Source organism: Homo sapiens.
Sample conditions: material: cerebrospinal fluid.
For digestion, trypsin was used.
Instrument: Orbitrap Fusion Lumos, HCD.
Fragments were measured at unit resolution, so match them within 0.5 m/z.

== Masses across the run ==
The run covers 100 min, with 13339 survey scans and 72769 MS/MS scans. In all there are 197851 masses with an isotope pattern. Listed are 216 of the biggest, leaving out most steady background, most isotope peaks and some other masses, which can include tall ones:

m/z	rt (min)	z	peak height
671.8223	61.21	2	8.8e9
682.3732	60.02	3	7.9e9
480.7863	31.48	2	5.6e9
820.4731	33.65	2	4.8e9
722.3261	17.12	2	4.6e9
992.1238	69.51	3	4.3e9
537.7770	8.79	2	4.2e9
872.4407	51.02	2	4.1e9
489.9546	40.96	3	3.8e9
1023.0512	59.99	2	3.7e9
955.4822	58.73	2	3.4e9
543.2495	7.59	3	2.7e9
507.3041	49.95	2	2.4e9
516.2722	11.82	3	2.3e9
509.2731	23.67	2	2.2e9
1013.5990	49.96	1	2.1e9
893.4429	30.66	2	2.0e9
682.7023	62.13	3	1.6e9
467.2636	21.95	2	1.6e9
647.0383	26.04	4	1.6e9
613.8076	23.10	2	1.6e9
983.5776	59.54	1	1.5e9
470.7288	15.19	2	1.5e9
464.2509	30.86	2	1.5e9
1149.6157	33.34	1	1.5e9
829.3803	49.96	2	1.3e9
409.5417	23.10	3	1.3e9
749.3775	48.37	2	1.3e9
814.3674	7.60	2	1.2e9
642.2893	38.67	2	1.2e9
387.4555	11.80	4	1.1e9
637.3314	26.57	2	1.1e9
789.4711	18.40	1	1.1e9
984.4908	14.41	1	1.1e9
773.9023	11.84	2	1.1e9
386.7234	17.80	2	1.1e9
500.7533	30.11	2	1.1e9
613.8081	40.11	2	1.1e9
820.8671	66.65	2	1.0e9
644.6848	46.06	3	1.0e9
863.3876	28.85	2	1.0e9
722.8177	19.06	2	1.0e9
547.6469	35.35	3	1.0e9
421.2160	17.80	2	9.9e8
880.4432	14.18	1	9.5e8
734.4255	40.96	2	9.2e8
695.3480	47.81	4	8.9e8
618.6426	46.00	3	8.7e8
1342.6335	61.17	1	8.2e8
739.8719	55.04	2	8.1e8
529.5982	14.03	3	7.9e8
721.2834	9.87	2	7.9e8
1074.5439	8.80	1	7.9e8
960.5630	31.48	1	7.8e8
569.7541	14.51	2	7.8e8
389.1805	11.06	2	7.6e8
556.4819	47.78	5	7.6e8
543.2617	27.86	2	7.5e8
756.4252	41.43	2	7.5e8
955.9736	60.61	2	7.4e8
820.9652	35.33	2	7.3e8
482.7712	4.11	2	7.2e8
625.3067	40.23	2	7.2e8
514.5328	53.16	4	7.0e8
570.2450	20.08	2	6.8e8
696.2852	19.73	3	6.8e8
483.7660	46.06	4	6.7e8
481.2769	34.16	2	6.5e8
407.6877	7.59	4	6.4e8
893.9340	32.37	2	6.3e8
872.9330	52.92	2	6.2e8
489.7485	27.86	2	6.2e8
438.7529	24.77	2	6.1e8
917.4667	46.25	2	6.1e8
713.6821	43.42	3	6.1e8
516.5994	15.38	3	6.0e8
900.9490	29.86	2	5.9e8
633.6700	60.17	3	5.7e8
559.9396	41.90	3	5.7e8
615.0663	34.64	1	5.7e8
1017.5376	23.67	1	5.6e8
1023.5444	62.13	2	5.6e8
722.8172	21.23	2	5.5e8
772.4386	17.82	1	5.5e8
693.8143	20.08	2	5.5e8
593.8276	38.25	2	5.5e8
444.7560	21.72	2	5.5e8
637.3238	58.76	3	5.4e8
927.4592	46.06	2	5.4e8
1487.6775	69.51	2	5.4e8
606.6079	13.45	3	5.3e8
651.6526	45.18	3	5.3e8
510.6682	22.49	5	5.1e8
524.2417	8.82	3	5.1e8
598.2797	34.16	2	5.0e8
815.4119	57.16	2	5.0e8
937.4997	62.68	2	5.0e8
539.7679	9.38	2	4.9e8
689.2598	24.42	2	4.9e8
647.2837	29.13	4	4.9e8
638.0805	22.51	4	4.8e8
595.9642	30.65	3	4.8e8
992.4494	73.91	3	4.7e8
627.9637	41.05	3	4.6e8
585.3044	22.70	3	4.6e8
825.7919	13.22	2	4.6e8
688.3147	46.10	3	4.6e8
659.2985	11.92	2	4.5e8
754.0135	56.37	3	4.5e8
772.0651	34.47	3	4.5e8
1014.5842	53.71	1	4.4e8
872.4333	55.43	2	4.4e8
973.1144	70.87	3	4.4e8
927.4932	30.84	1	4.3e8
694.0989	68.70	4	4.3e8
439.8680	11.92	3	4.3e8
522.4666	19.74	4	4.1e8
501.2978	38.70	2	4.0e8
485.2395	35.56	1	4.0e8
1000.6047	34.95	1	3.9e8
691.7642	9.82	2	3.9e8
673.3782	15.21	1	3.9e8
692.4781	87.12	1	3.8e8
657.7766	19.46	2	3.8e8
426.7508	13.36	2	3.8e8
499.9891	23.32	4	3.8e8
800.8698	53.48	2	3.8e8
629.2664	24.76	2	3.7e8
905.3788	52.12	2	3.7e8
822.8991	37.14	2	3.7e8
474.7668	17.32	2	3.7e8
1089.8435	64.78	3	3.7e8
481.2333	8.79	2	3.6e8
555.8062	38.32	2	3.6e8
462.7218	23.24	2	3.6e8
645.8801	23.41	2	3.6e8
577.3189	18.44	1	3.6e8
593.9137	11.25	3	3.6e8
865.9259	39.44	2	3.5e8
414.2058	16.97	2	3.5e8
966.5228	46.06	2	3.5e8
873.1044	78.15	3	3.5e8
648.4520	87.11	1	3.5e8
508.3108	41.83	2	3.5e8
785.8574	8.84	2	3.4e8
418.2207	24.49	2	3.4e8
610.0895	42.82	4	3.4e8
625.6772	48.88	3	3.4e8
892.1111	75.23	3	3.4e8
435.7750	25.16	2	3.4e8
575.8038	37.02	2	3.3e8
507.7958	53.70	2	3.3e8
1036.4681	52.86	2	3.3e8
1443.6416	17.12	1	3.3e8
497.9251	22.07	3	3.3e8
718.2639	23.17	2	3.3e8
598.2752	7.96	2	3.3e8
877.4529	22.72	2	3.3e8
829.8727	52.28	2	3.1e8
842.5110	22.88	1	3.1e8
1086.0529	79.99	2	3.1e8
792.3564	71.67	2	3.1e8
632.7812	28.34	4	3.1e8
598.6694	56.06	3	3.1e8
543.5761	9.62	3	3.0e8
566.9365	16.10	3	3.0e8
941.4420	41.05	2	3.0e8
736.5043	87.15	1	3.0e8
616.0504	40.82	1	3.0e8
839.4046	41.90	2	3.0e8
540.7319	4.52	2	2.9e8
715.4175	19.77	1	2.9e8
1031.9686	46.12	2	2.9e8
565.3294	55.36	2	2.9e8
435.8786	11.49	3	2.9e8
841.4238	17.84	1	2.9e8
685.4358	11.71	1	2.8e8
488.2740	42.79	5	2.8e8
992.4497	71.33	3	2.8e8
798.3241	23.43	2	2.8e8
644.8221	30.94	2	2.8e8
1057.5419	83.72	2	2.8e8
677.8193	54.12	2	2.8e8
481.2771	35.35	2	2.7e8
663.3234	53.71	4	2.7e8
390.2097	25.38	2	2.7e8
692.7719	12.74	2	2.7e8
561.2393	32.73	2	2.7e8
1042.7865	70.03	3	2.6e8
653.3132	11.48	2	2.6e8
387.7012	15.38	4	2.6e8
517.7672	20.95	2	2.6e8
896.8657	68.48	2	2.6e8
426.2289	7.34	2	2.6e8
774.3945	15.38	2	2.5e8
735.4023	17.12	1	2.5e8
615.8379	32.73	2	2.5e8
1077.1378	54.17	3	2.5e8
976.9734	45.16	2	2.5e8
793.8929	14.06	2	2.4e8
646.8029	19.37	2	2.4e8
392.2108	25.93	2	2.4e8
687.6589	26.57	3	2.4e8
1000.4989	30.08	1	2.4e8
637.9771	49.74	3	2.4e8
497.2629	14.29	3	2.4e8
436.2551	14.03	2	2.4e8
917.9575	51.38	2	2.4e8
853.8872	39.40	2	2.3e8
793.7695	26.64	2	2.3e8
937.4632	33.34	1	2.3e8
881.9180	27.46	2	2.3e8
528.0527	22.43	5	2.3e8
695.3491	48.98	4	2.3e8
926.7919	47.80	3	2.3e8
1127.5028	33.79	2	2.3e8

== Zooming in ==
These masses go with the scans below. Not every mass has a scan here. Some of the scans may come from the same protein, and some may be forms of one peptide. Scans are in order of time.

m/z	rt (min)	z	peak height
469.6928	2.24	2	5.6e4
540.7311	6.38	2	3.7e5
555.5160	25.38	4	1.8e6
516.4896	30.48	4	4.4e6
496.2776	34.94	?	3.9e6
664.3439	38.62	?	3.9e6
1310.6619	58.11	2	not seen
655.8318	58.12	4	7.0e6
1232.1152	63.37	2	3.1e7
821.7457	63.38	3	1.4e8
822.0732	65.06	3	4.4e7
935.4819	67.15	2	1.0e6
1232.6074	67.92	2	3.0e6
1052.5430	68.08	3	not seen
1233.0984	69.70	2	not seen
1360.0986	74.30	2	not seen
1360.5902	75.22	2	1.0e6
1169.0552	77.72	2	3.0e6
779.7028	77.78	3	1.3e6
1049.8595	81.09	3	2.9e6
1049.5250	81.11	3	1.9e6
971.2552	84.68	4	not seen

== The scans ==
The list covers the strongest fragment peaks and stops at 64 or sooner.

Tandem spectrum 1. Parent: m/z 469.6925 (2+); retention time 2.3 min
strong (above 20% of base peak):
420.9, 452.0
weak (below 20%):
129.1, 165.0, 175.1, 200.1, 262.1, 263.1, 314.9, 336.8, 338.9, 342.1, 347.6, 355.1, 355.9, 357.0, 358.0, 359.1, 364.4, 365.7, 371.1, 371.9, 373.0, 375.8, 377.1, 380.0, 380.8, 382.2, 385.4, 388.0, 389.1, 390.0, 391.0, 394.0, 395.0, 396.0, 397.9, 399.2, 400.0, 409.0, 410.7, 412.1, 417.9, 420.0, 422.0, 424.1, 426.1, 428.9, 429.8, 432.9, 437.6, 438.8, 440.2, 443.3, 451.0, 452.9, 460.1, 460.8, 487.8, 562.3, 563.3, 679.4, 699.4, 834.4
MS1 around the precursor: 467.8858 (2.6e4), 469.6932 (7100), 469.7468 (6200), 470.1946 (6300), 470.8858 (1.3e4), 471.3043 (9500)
Fragment assignments: y1 +R (175.1) | y2 +S (262.1) | y3 +H (399.2) | y4 +Y (562.3) | y5^2 +M[+15.9949] (355.1) | b3 +NDM[+15.9949] (377.1) | y3-17 (382.2) | parent-18^2 (460.8) | y3 13C (400.0)
Best candidate: NDM[+15.9949]YHSR [likely, 80%]
From: Cystatin-C (CST3, P01034), if the peptide is right

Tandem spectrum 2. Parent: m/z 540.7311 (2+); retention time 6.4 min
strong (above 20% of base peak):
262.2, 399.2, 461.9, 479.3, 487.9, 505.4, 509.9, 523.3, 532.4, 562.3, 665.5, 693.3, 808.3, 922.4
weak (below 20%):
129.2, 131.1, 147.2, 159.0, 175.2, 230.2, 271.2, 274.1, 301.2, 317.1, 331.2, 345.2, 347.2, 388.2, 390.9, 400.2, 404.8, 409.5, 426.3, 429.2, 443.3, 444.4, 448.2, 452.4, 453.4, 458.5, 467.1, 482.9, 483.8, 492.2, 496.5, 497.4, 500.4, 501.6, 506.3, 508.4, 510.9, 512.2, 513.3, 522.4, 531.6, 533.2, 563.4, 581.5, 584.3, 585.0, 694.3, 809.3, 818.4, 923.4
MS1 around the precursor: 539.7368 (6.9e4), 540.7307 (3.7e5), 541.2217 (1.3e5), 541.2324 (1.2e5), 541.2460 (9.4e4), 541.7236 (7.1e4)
Fragment assignments: y1 +R (175.2) | y2 +S (262.2) | y3 +H (399.2) | y4 +Y (562.3) | y5 +M (693.3) | y5^2 (347.2) | y6 +D (808.3) | y6^2 (404.8) | y7 +N (922.4) | y7^2 (461.9) | y8^2 +S (505.4) | b2 +AS (159.0) | b4 +ND (388.2) | a2 (131.1) | parent-18^2 (531.6) | y3 13C (400.2) | y4 13C (563.4) | y5 13C (694.3) | y6 13C (809.3)
Best candidate: ASNDMYHSR [confident, 99%]
From: Cystatin-C (CST3, P01034)

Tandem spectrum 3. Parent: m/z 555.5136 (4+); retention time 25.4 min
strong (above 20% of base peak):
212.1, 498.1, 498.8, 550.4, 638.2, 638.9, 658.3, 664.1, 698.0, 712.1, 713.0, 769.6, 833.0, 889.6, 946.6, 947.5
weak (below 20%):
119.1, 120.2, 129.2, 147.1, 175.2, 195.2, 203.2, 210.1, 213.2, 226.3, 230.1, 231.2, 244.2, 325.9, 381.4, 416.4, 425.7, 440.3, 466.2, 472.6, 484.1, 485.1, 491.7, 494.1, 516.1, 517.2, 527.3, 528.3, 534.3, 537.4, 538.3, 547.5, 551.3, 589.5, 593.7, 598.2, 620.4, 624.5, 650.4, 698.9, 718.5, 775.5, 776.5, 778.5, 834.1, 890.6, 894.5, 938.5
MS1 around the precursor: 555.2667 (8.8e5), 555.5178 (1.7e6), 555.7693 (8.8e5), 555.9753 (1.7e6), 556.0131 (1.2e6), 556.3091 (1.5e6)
Fragment assignments: y1 +R (175.2) | y3 +LK (416.4) | y5 +PH (650.4) | y5^2 (325.9) | y7 +DQ[+0.9840] (894.5) | y10^2 +PFH (638.2) | y11^2 +C[+57.0215] (718.5) | y12^2 +N (775.5) | y13^2 +D (833.0) | y14^2 +L (889.6) | b2 +TQ (230.1) | b2-18 (212.1) | b5-18 (537.4) | b5-17 (538.3) | b12-18^2 (712.1) | a5 (527.3)
Best candidate: TQPN[+0.9840]LDNC[+57.0215]PFHDQ[+0.9840]PHLKR [likely, 65%]; TQ[+0.9840]PNLDNC[+57.0215]PFHDQ[+0.9840]PHLKR [unlikely, 15%]; TQPNLDN[+0.9840]C[+57.0215]PFHDQ[+0.9840]PHLKR [unlikely, 15%]
Localization is not certain.
From: Cystatin-C (CST3, P01034)

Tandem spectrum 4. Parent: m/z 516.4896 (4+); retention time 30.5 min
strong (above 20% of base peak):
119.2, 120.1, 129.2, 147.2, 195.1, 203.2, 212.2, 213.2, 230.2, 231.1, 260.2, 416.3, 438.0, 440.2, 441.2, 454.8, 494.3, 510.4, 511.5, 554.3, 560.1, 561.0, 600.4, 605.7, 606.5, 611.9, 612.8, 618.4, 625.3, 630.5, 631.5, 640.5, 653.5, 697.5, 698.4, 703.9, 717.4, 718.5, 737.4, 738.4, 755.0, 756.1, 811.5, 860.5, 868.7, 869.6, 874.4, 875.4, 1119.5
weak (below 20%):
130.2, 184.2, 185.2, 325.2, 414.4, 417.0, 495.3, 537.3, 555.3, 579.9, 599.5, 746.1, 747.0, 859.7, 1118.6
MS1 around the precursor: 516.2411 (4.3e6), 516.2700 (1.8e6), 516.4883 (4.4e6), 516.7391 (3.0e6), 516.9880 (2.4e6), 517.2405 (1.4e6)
Fragment assignments: y1 +K (147.2) | y2 +L (260.2) | y4 +PH (494.3) | y6 +DQ[+0.9840] (738.4) | y9 +PFH (1119.5) | y9^2 (560.1) | y10^2 +C[+57.0215] (640.5) | y11^2 +N (697.5) | y12^2 +D (755.0) | y13^2 +L (811.5) | y14^2 +N (868.7) | y15^3 +P (611.9) | b2 +TQ (230.2) | b4 +PN (441.2) | b5 +L (554.3) | y1-18 (129.2) | b5-17 (537.3) | y4 13C (495.3)
Best candidate: TQPNLDNC[+57.0215]PFHDQ[+0.9840]PHLK selected as M+1 [unlikely, 30%]; TQPNLDN[+0.9840]C[+57.0215]PFHDQ[+0.9840]PHLK [unlikely, 20%]; TQPN[+0.9840]LDNC[+57.0215]PFHDQ[+0.9840]PHLK [unlikely, 15%]; TQPNLDN[+0.9840]C[+57.0215]PFHDQPHLK selected as M+1 [unlikely, 15%]
From: Cystatin-C (CST3, P01034), if the peptide is right

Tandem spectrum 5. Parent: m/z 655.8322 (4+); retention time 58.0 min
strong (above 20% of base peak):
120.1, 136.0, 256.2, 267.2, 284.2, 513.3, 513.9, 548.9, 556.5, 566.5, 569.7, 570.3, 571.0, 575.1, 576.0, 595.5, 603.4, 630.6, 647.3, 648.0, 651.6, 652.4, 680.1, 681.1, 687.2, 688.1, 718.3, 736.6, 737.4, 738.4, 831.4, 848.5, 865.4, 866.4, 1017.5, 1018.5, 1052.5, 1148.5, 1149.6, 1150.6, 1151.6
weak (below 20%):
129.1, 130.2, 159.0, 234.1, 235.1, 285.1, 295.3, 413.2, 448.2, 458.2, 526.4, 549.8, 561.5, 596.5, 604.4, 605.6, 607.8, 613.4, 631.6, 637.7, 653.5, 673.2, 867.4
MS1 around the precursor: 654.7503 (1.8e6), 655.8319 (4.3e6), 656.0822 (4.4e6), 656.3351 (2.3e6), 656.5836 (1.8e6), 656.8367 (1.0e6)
Fragment assignments: y2 +SK (234.1) | y4 +TL (448.2) | y7 +GTM (737.4) | y8 +Q[+0.9840] (866.4) | y9 +W (1052.5) | y10 +P (1149.6) | b8^2 (513.3) | b9^2 +I (570.3) | b11^2 +YA (687.2) | b12^2 +V (736.6) | b16^3 (648.0) | y8-18 (848.5) | b2-18 (267.2) | a1 or y1-18 (129.1) | imm(F) (120.1) | imm(Y) (136.0) | imm(W) (159.0) | y7 13C (738.4) | y8 13C (867.4) | y10 13C (1150.6)
Best candidate: RKAFC[+57.0215]SFQIYAVPWQ[+0.9840]GTMTLSK [likely, 65%]; RKAFC[+57.0215]SFQ[+0.9840]IYAVPWQGTMTLSK [unlikely, 20%]
Localization is not certain.
From: Cystatin-C (CST3, P01034)

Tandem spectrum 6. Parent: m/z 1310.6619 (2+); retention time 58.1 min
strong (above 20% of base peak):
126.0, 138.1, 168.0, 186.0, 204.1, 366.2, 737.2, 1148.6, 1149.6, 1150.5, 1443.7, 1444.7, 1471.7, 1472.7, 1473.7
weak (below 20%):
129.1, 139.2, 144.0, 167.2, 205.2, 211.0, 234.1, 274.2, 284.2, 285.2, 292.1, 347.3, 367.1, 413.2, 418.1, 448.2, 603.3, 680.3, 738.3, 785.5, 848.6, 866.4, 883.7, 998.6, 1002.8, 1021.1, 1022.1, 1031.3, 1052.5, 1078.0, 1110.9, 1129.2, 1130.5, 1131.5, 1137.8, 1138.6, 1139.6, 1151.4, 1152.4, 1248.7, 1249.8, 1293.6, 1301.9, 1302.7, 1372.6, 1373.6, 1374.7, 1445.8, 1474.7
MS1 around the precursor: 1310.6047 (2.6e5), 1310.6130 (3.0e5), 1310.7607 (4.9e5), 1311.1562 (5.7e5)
Fragment assignments: y2 +SK (234.1) | y3 +L (347.3) | y4 +T (448.2) | y6 +TM (680.3) | y7 +G (737.2) | y8 +Q[+0.9840] (866.4) | y9 +W (1052.5) | y10 +P (1149.6) | y11 +V (1248.7) | b9 (1138.6) | b11 +YA (1372.6) | b12 +V (1471.7) | y10-18 (1131.5) | a12 (1443.7) | parent-18^2 (1301.9) | y7 13C (738.3) | y10 13C (1150.5) | y11 13C (1249.8) | b11 13C (1373.6) | b12 13C (1472.7)
Best candidate: RKAFC[+57.0215]SFQIYAVPWQ[+0.9840]GTMTLSK [probable, 85%]; RKAFC[+57.0215]SFQ[+0.9840]IYAVPWQGTMTLSK [unlikely, 5%]; RKAFC[+57.0215]SFQIYAVPWQGTMTLSK selected as M+1 [unlikely, 5%]
From: Cystatin-C (CST3, P01034)

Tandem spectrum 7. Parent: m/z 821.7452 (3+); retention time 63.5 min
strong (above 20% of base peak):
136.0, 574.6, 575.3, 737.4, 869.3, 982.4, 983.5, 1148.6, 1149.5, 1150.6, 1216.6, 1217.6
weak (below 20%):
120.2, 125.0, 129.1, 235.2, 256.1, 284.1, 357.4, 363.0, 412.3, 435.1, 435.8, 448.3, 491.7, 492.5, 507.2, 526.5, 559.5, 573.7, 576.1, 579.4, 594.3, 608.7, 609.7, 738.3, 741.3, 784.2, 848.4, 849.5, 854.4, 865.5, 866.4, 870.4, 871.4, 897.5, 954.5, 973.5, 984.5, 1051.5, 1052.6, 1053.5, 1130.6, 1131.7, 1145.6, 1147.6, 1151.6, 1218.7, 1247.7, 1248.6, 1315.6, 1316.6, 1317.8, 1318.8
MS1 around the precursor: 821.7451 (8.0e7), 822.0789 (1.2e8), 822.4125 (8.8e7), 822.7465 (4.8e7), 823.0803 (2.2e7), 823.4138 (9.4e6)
Fragment assignments: y4 (448.3) | y5 +M (579.4) | y7 +GT (737.4) | y8 +Q (865.5) | y9 +W (1051.5) | y10 +P (1148.6) | y10^2 (574.6) | y11 +V (1247.7) | b4 (507.2) | b5 +S (594.3) | b6 +F (741.3) | b7 +Q (869.3) | b7^2 (435.1) | b8 +I (982.4) | b8^2 (491.7) | b9 +Y (1145.6) | b9^2 (573.7) | b10 +A (1216.6) | b11 +V (1315.6) | y1-18 (129.1) | y8-17 (848.4) | a8 (954.5) | imm(F) (120.2) | imm(Y) (136.0) | y7 13C (738.3) | y8-17 13C (849.5) | y8 13C (866.4) | b7 13C (870.4) | b8 13C (983.5) | y9 13C (1052.6) | y10 13C (1149.5) | b10 13C (1217.6) | y11 13C (1248.6) | b11 13C (1316.6)
Best candidate: KAFC[+57.0215]SFQIYAVPWQGTMTLSK [confident, 99%]
From: Cystatin-C (CST3, P01034)

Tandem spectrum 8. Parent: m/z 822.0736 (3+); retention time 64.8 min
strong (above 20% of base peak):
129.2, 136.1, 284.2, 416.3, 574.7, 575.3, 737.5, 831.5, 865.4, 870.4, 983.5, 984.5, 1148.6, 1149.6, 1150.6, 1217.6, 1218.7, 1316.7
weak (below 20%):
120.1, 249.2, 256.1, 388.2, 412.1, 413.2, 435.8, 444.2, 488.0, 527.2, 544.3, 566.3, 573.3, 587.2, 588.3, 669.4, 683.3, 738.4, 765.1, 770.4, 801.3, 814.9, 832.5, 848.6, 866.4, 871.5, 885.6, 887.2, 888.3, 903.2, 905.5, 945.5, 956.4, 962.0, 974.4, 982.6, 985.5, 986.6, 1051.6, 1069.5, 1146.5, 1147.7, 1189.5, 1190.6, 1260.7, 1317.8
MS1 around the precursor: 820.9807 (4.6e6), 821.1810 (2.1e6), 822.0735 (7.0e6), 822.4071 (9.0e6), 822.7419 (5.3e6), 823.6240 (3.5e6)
Compared with scan 7, this peptide measures about 0.99 Da heavier. The peaks in common include that scan's y7, y8, y9, y10 and y10^2.
Fragment assignments: y7 (737.5) | y8 +Q (865.4) | y9 +W (1051.6) | y10 +P (1148.6) | y10^2 (574.7) | b7 (870.4) | b7^2 (435.8) | b8 +I (983.5) | b9 +Y (1146.5) | b10 +A (1217.6) | b11 +V (1316.7) | y1-18 (129.2) | imm(F) (120.1) | imm(Y) (136.1) | y7 13C (738.4) | b7 13C (871.5) | b8 13C (984.5) | b9 13C (1147.7) | y10 13C (1149.6) | b10 13C (1218.7) | b11 13C (1317.8)
Best candidate: KAFC[+57.0215]SFQ[+0.9840]IYAVPWQGTMTLSK [probable, 85%]
From: Cystatin-C (CST3, P01034)

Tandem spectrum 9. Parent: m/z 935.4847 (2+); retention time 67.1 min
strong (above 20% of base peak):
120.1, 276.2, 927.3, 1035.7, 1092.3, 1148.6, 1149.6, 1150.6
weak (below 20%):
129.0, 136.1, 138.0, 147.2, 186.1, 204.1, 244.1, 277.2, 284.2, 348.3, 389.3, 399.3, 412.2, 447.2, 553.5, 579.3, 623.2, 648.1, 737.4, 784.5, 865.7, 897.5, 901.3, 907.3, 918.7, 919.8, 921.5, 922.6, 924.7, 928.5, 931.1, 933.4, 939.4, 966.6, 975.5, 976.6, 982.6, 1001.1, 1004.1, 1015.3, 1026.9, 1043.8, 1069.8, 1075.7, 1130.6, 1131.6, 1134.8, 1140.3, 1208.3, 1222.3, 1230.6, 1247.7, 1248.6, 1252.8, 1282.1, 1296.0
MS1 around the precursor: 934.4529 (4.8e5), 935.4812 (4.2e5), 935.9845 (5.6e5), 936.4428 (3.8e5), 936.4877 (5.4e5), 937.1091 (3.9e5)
Against scan 7, this peptide measures about 593.26 Da lighter. The peaks in common include scan 7's y5, y7, y10 and y11. Moved by the same mass: that scan's b7 to 276.2 (b2 here), b8 to 389.3 (b3 here), b10 to 623.2 (b5 here).
Fragment assignments: y1 +K (147.2) | y5 (579.3) | y7 +GT (737.4) | y10 +PWQ (1148.6) | y11 +V (1247.7) | b2 +FQ (276.2) | b3 +I (389.3) | b5 +YA (623.2) | y10-18 (1130.6) | y10-17 (1131.6) | imm(Y) (136.1) | y10 13C (1149.6)
Best candidate: FQIYAVPWQGTMTLSK [confident, 99%]
From: Cystatin-C (CST3, P01034)

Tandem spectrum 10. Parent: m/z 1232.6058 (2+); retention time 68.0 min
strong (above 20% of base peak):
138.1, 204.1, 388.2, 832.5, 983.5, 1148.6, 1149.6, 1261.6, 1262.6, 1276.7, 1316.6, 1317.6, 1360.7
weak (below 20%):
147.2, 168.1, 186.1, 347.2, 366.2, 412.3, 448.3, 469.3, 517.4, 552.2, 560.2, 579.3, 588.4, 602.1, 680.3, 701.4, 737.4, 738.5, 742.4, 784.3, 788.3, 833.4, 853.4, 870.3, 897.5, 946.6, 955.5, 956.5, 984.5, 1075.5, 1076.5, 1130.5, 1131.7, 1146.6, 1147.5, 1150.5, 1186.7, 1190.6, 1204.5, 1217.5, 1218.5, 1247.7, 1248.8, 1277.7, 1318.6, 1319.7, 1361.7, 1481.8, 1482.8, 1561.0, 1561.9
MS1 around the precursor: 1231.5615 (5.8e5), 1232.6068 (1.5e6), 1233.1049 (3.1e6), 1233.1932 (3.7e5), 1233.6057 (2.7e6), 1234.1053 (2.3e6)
The same neutral mass as scan 8, at another charge, but 3 min later. Shared peaks include scan 8's b7, b8, b9, b10, b11, y7 and y10.
Fragment assignments: y1 +K (147.2) | y4 +TLS (448.3) | y5 +M (579.3) | y6 +T (680.3) | y7 +G (737.4) | y10 +PWQ (1148.6) | y11 +V (1247.7) | y13 +YA (1481.8) | b7 (870.3) | b8 +I (983.5) | b9 +Y (1146.6) | b10 +A (1217.5) | b11 +V (1316.6) | b7-17 (853.4) | a8 (955.5) | y3 or b3 (347.2) | y7 13C (738.5) | b8 13C (984.5) | b9 13C (1147.5) | y10 13C (1149.6) | y11 13C (1248.8) | b11 13C (1317.6) | y13 13C (1482.8)
Best candidate: KAFC[+57.0215]SFQ[+0.9840]IYAVPWQGTMTLSK [possible, 60%]
From: Cystatin-C (CST3, P01034), if the peptide is right

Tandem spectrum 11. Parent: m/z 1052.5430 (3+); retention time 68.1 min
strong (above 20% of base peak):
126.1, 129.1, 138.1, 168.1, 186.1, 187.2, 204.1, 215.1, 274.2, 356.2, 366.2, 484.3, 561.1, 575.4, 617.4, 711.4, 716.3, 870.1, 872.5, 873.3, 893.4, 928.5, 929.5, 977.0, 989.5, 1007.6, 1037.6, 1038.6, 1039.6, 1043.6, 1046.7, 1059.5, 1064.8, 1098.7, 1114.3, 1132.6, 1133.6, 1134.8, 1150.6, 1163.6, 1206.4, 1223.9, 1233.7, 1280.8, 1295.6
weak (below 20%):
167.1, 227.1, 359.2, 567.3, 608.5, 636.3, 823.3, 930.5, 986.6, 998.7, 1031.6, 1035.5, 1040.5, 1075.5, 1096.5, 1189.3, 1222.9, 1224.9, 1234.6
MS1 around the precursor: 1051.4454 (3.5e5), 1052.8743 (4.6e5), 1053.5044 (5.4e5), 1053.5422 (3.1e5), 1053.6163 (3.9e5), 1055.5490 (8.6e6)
Fragment assignments: y5 (617.4) | y6 +V (716.3) | y8 +PD (928.5) | y9 +F (1075.5) | y10 +G (1132.6) | y11 +Y (1295.6) | y27^3 (977.0) | b6 (711.4) | b6^2 (356.2) | b10^2 (561.1) | b11 +L (1233.7) | b22^2 (1163.6) | y1-18 (129.1) | parent-18^3 (1046.7) | y8 13C (929.5) | b11 13C (1234.6)
Best candidate: KVPEEQPPNTLIGSLAADYGFPDVGHLYK [probable, 90%]
From: Protocadherin-1 (PCDH1, Q08174)

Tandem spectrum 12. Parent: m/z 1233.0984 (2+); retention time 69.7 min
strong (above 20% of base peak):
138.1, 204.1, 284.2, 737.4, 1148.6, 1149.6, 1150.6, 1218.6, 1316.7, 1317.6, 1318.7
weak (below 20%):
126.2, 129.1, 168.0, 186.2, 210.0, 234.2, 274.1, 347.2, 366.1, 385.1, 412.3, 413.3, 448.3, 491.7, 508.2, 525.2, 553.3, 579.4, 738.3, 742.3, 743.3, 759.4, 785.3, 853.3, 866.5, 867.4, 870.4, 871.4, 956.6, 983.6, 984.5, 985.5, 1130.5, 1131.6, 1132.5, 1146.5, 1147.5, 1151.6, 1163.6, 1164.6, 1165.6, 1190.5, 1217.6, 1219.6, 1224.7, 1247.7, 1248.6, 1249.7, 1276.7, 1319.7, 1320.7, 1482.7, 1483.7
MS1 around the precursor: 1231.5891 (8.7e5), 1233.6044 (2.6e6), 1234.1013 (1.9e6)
Fragment assignments: y2 +SK (234.2) | y4 +TL (448.3) | y5 +M (579.4) | y7 +GT (737.4) | y8 +Q[+0.9840] (866.5) | y10 +PW (1149.6) | y11 +V (1248.6) | y12 +A (1319.7) | y13 +Y (1482.7) | y13^2 (742.3) | b7 (870.4) | b8 +I (983.6) | b9 +Y (1146.5) | b10 +A (1217.6) | b11 +V (1316.7) | y1-18 (129.1) | b7-17 (853.3) | b3 or y3 (347.2) | y7 13C (738.3) | y8 13C (867.4) | y10 13C (1150.6) | y11 13C (1249.7) | b11 13C (1317.6) | y12 13C (1320.7)
Best candidate: KAFC[+57.0215]SFQ[+0.9840]IYAVPWQ[+0.9840]GTMTLSK [unlikely, 25%]
From: Cystatin-C (CST3, P01034), if the peptide is right

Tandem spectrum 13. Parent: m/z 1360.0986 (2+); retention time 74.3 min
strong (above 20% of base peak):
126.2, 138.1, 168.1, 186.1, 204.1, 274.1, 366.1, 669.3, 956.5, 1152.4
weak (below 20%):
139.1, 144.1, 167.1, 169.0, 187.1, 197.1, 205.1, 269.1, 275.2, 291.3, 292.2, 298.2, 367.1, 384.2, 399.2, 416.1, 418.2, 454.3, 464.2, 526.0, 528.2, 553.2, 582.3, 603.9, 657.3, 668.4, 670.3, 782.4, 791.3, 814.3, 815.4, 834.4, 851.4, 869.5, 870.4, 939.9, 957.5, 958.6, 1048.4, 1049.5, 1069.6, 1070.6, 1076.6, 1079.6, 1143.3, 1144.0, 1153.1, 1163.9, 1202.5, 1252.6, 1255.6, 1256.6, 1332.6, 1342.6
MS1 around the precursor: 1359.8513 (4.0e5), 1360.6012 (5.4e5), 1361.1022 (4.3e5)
Fragment assignments: y2 +GK (204.1) | y3 +S (291.3) | y4 +Y (454.3) | y5 +Q (582.3) | y6 +S (669.3) | y7 +I (782.4) | y8 +S (869.5) | y9 +S (956.5) | y10 +L (1069.6) | y11 +W (1255.6) | y20^2 (1152.4) | y21^2 +T (1202.5) | y2-18 (186.1) | y3-17 (274.1) | y8-18 (851.4) | b3-18 (298.2) | b4-18 (399.2) | b6-18 (553.2) | b7-17 (668.4) | b8-18 (814.3) | a7 (657.3) | y6 13C (670.3) | y8 13C (870.4) | y9 13C (957.5) | y10 13C (1070.6) | y11 13C (1256.6)
Best candidate: EGETPGNFMEDEQWLSSISQYSGK [confident, 99%]
From: Testican-2 (SPOCK2, Q92563)

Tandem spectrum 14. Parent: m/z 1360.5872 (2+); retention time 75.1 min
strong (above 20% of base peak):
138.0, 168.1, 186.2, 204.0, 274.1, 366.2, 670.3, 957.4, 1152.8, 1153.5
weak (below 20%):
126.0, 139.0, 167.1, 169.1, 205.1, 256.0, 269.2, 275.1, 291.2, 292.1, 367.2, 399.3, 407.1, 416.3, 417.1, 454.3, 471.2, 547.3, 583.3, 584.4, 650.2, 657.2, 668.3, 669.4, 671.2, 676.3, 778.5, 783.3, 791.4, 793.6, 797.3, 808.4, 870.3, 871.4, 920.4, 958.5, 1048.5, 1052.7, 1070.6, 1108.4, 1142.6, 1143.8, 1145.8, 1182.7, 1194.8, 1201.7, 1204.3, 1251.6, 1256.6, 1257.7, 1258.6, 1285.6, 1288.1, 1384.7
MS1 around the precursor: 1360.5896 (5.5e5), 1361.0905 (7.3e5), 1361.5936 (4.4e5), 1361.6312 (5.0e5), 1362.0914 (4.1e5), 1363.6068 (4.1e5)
Compared with scan 13, the neutral mass is about 0.98 Da heavier. The peaks in common include that scan's y2, y3, y4 and y20^2.
Fragment assignments: y2 +GK (204.0) | y3 +S (291.2) | y4 +Y (454.3) | y5 +Q[+0.9840] (583.3) | y6 +S (670.3) | y7 +I (783.3) | y8 +S (870.3) | y9 +S (957.4) | y10 +L (1070.6) | y11 +W (1256.6) | y12 +Q (1384.7) | y20^2 (1152.8) | b4 (417.1) | y2-18 (186.2) | y3-17 (274.1) | b4-18 (399.3) | b7-17 (668.3) | y5 13C (584.4) | y6 13C (671.2) | y8 13C (871.4) | y9 13C (958.5)
Best candidate: EGETPGNFMEDEQWLSSISQ[+0.9840]YSGK [confident, 98%]
From: Testican-2 (SPOCK2, Q92563)

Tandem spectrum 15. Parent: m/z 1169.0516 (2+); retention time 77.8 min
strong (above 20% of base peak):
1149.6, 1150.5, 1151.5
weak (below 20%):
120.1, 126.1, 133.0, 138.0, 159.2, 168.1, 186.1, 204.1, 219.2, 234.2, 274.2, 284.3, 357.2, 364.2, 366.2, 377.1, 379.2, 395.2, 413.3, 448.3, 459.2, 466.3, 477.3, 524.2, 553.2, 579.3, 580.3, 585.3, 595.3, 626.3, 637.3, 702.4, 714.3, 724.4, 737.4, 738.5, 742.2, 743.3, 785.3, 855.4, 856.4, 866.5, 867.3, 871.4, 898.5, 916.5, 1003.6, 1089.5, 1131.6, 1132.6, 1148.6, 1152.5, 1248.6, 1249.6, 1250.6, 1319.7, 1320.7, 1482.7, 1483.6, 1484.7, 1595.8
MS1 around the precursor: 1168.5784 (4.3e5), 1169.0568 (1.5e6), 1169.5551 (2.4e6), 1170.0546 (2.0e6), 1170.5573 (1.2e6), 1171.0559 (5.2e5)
Compared with scan 6, this peptide measures about 283.22 Da lighter. The peaks in common include that scan's y2, y4, y7, y8, y10 and y11. Moved by the same mass: that scan's b9 to 855.4 (b7 here), b11 to 1089.5 (b9 here).
Fragment assignments: y2 +SK (234.2) | y4 +TL (448.3) | y5 +M (579.3) | y7 +GT (737.4) | y8 +Q[+0.9840] (866.5) | y10 +PW (1149.6) | y11 +V (1248.6) | y12 +A (1319.7) | y13 +Y (1482.7) | y14 +I (1595.8) | b2 +AF (219.2) | b3 +C[+57.0215] (379.2) | b4 +S (466.3) | b6 +FQ[+0.9840] (742.2) | b7 +I (855.4) | b9 +YA (1089.5) | y10-18 (1131.6) | b5-18 (595.3) | b6-18 (724.4) | a5 (585.3) | a6 (714.3) | imm(F) (120.1) | imm(W) (159.2) | y7 13C (738.5) | b6 13C (743.3) | b7 13C (856.4) | y8 13C (867.3) | y10 13C (1150.5) | y11 13C (1249.6) | y12 13C (1320.7) | y13 13C (1483.6)
Best candidate: AFC[+57.0215]SFQ[+0.9840]IYAVPWQ[+0.9840]GTMTLSK [confident, 99%]
From: Cystatin-C (CST3, P01034)

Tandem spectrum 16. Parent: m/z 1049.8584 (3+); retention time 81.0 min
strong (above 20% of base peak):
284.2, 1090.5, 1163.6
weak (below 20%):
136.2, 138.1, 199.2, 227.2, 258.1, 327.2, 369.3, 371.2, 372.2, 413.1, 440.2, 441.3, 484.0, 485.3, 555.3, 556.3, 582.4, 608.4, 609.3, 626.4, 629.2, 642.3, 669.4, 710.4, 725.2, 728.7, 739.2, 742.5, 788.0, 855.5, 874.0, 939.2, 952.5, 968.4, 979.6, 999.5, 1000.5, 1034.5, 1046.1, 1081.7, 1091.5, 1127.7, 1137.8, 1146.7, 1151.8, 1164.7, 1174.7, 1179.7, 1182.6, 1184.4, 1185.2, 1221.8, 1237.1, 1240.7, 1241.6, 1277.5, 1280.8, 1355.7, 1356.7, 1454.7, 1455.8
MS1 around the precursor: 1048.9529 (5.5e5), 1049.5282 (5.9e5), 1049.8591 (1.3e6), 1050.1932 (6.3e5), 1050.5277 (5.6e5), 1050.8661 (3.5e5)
Fragment assignments: y3 +FFK (441.3) | y9 (999.5) | y10 +Q (1127.7) | y11 +L (1240.7) | y12 +D (1355.7) | y13 +V (1454.7) | y21^2 (1146.7) | b2 +LI (227.2) | b4 +AD (413.1) | b8 (855.5) | y21-18^2 (1137.8) | b11-17 (1163.6) | a2 (199.2) | imm(Y) (136.2) | b11-17 13C (1164.7) | y11 13C (1241.6) | y13 13C (1455.8)
Best candidate: LIADAWNAIPDNLDAVVDLQGGGHSYFFK selected as M+1 [possible, 45%]; LIADAWNAIPDN[+0.9840]LDAVVDLQGGGHSYFFK [unlikely, 25%]; LIADAWNAIPDNLDAVVDLQ[+0.9840]GGGHSYFFK [unlikely, 10%]
From: 72 kDa type IV collagenase (MMP2, P08253), if the peptide is right

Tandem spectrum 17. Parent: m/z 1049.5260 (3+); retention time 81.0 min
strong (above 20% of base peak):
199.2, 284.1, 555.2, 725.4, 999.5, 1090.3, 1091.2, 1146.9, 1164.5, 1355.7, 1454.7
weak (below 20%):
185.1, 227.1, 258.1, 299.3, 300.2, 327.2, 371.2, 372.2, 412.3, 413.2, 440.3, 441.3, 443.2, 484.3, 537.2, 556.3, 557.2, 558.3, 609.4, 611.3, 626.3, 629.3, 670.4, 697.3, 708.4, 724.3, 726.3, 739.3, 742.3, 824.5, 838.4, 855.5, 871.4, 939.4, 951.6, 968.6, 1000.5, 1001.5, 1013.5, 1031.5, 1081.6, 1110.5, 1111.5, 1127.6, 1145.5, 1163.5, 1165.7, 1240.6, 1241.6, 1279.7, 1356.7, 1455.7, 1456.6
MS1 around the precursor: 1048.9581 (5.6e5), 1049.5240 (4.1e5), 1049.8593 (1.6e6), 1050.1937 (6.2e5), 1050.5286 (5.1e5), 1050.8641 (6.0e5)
Fragment assignments: y3 +FFK (441.3) | y9 (999.5) | y10 +Q (1127.6) | y11 +L (1240.6) | y12 +D (1355.7) | y13 +V (1454.7) | y20^2 (1090.3) | y21^2 +I (1146.9) | b2 +LI (227.1) | b4 +AD (413.2) | b5 +A (484.3) | b6 +W (670.4) | b8 +NA (855.5) | b9 +I (968.6) | y10-17 (1110.5) | a2 (199.2) | y9 13C (1000.5) | y10-17 13C (1111.5) | y11 13C (1241.6) | y12 13C (1356.7) | y13 13C (1455.7)
Best candidate: LIADAWNAIPDNLDAVVDLQGGGHSYFFK [probable, 90%]
From: 72 kDa type IV collagenase (MMP2, P08253)

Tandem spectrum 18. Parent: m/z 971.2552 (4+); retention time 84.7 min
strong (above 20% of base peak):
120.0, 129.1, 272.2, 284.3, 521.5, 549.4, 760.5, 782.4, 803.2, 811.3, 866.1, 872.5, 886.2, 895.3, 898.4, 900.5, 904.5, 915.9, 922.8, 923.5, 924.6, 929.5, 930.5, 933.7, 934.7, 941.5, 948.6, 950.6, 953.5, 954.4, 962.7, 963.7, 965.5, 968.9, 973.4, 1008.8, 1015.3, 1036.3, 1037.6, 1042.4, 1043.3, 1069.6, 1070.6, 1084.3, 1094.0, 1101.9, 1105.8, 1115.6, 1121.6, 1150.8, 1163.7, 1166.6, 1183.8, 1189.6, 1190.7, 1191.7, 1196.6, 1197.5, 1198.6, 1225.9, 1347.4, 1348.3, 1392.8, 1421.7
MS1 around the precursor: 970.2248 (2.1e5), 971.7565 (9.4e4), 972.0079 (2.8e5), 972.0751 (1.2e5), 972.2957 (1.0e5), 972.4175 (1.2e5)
Fragment assignments: y2 +PR (272.2) | y6 (811.3) | y8 +LL (1037.6) | y24^2 (1347.4) | b8 (782.4) | b9 +F (929.5) | b11 +IF (1189.6) | a1 (129.1) | b19^2 or b10 (1042.4) | imm(F) (120.0) | b9 13C (930.5) | b11 13C (1190.7)
Best candidate: RTVAAPSVFIFPPSDEQLKSGTASVVC[+57.0215]LLNN[+0.9840]FYPR [unlikely, 35%]; RTVAAPSVFIFPPSDEQLKSGTASVVC[+57.0215]LLN[+0.9840]NFYPR [unlikely, 30%]; RTVAAPSVFIFPPSDEQLKSGTASVVC[+57.0215]LLNNFYPR selected as M+1 [unlikely, 15%]
From: Immunoglobulin kappa constant (IGKC, P01834), if the peptide is right

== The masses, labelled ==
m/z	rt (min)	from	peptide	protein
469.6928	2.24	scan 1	NDM[+15.9949]YHSR (uncertain)	CST3, if the peptide is right
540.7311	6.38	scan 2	ASNDMYHSR	CST3
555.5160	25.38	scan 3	TQPN[+0.9840]LDNC[+57.0215]PFHDQ[+0.9840]PHLKR (site uncertain)	CST3
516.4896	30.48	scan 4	TQPNLDNC[+57.0215]PFHDQ[+0.9840]PHLK selected as M+1 (only a guess)	CST3, if the peptide is right
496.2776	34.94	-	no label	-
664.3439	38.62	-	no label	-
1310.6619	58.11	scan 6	RKAFC[+57.0215]SFQIYAVPWQ[+0.9840]GTMTLSK (modification uncertain)	CST3
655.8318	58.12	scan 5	RKAFC[+57.0215]SFQIYAVPWQ[+0.9840]GTMTLSK (site uncertain)	CST3
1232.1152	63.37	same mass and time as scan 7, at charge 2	KAFC[+57.0215]SFQIYAVPWQGTMTLSK	CST3
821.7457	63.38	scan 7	KAFC[+57.0215]SFQIYAVPWQGTMTLSK	CST3
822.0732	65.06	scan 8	KAFC[+57.0215]SFQ[+0.9840]IYAVPWQGTMTLSK	CST3
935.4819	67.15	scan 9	FQIYAVPWQGTMTLSK	CST3
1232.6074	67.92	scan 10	KAFC[+57.0215]SFQ[+0.9840]IYAVPWQGTMTLSK (uncertain)	CST3, if the peptide is right
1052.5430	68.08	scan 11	KVPEEQPPNTLIGSLAADYGFPDVGHLYK	PCDH1
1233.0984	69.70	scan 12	KAFC[+57.0215]SFQ[+0.9840]IYAVPWQ[+0.9840]GTMTLSK (only a guess)	CST3, if the peptide is right
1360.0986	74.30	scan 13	EGETPGNFMEDEQWLSSISQYSGK	SPOCK2
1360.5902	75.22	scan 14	EGETPGNFMEDEQWLSSISQ[+0.9840]YSGK	SPOCK2
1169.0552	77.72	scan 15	AFC[+57.0215]SFQ[+0.9840]IYAVPWQ[+0.9840]GTMTLSK	CST3
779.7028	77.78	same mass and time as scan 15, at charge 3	AFC[+57.0215]SFQ[+0.9840]IYAVPWQ[+0.9840]GTMTLSK	CST3
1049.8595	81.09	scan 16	LIADAWNAIPDNLDAVVDLQGGGHSYFFK selected as M+1 (only a guess)	MMP2, if the peptide is right
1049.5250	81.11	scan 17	LIADAWNAIPDNLDAVVDLQGGGHSYFFK	MMP2
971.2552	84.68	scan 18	RTVAAPSVFIFPPSDEQLKSGTASVVC[+57.0215]LLNN[+0.9840]FYPR (only a guess)	IGKC, if the peptide is right

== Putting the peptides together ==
- Scans 2, 3, 5, 6, 7, 8, 9 and 15: 6 peptides of Cystatin-C (CST3, P01034). These scans cover residues 63-71 and 102-140 of its 146 residues. Scans 1, 4, 10 and 12 may belong here too.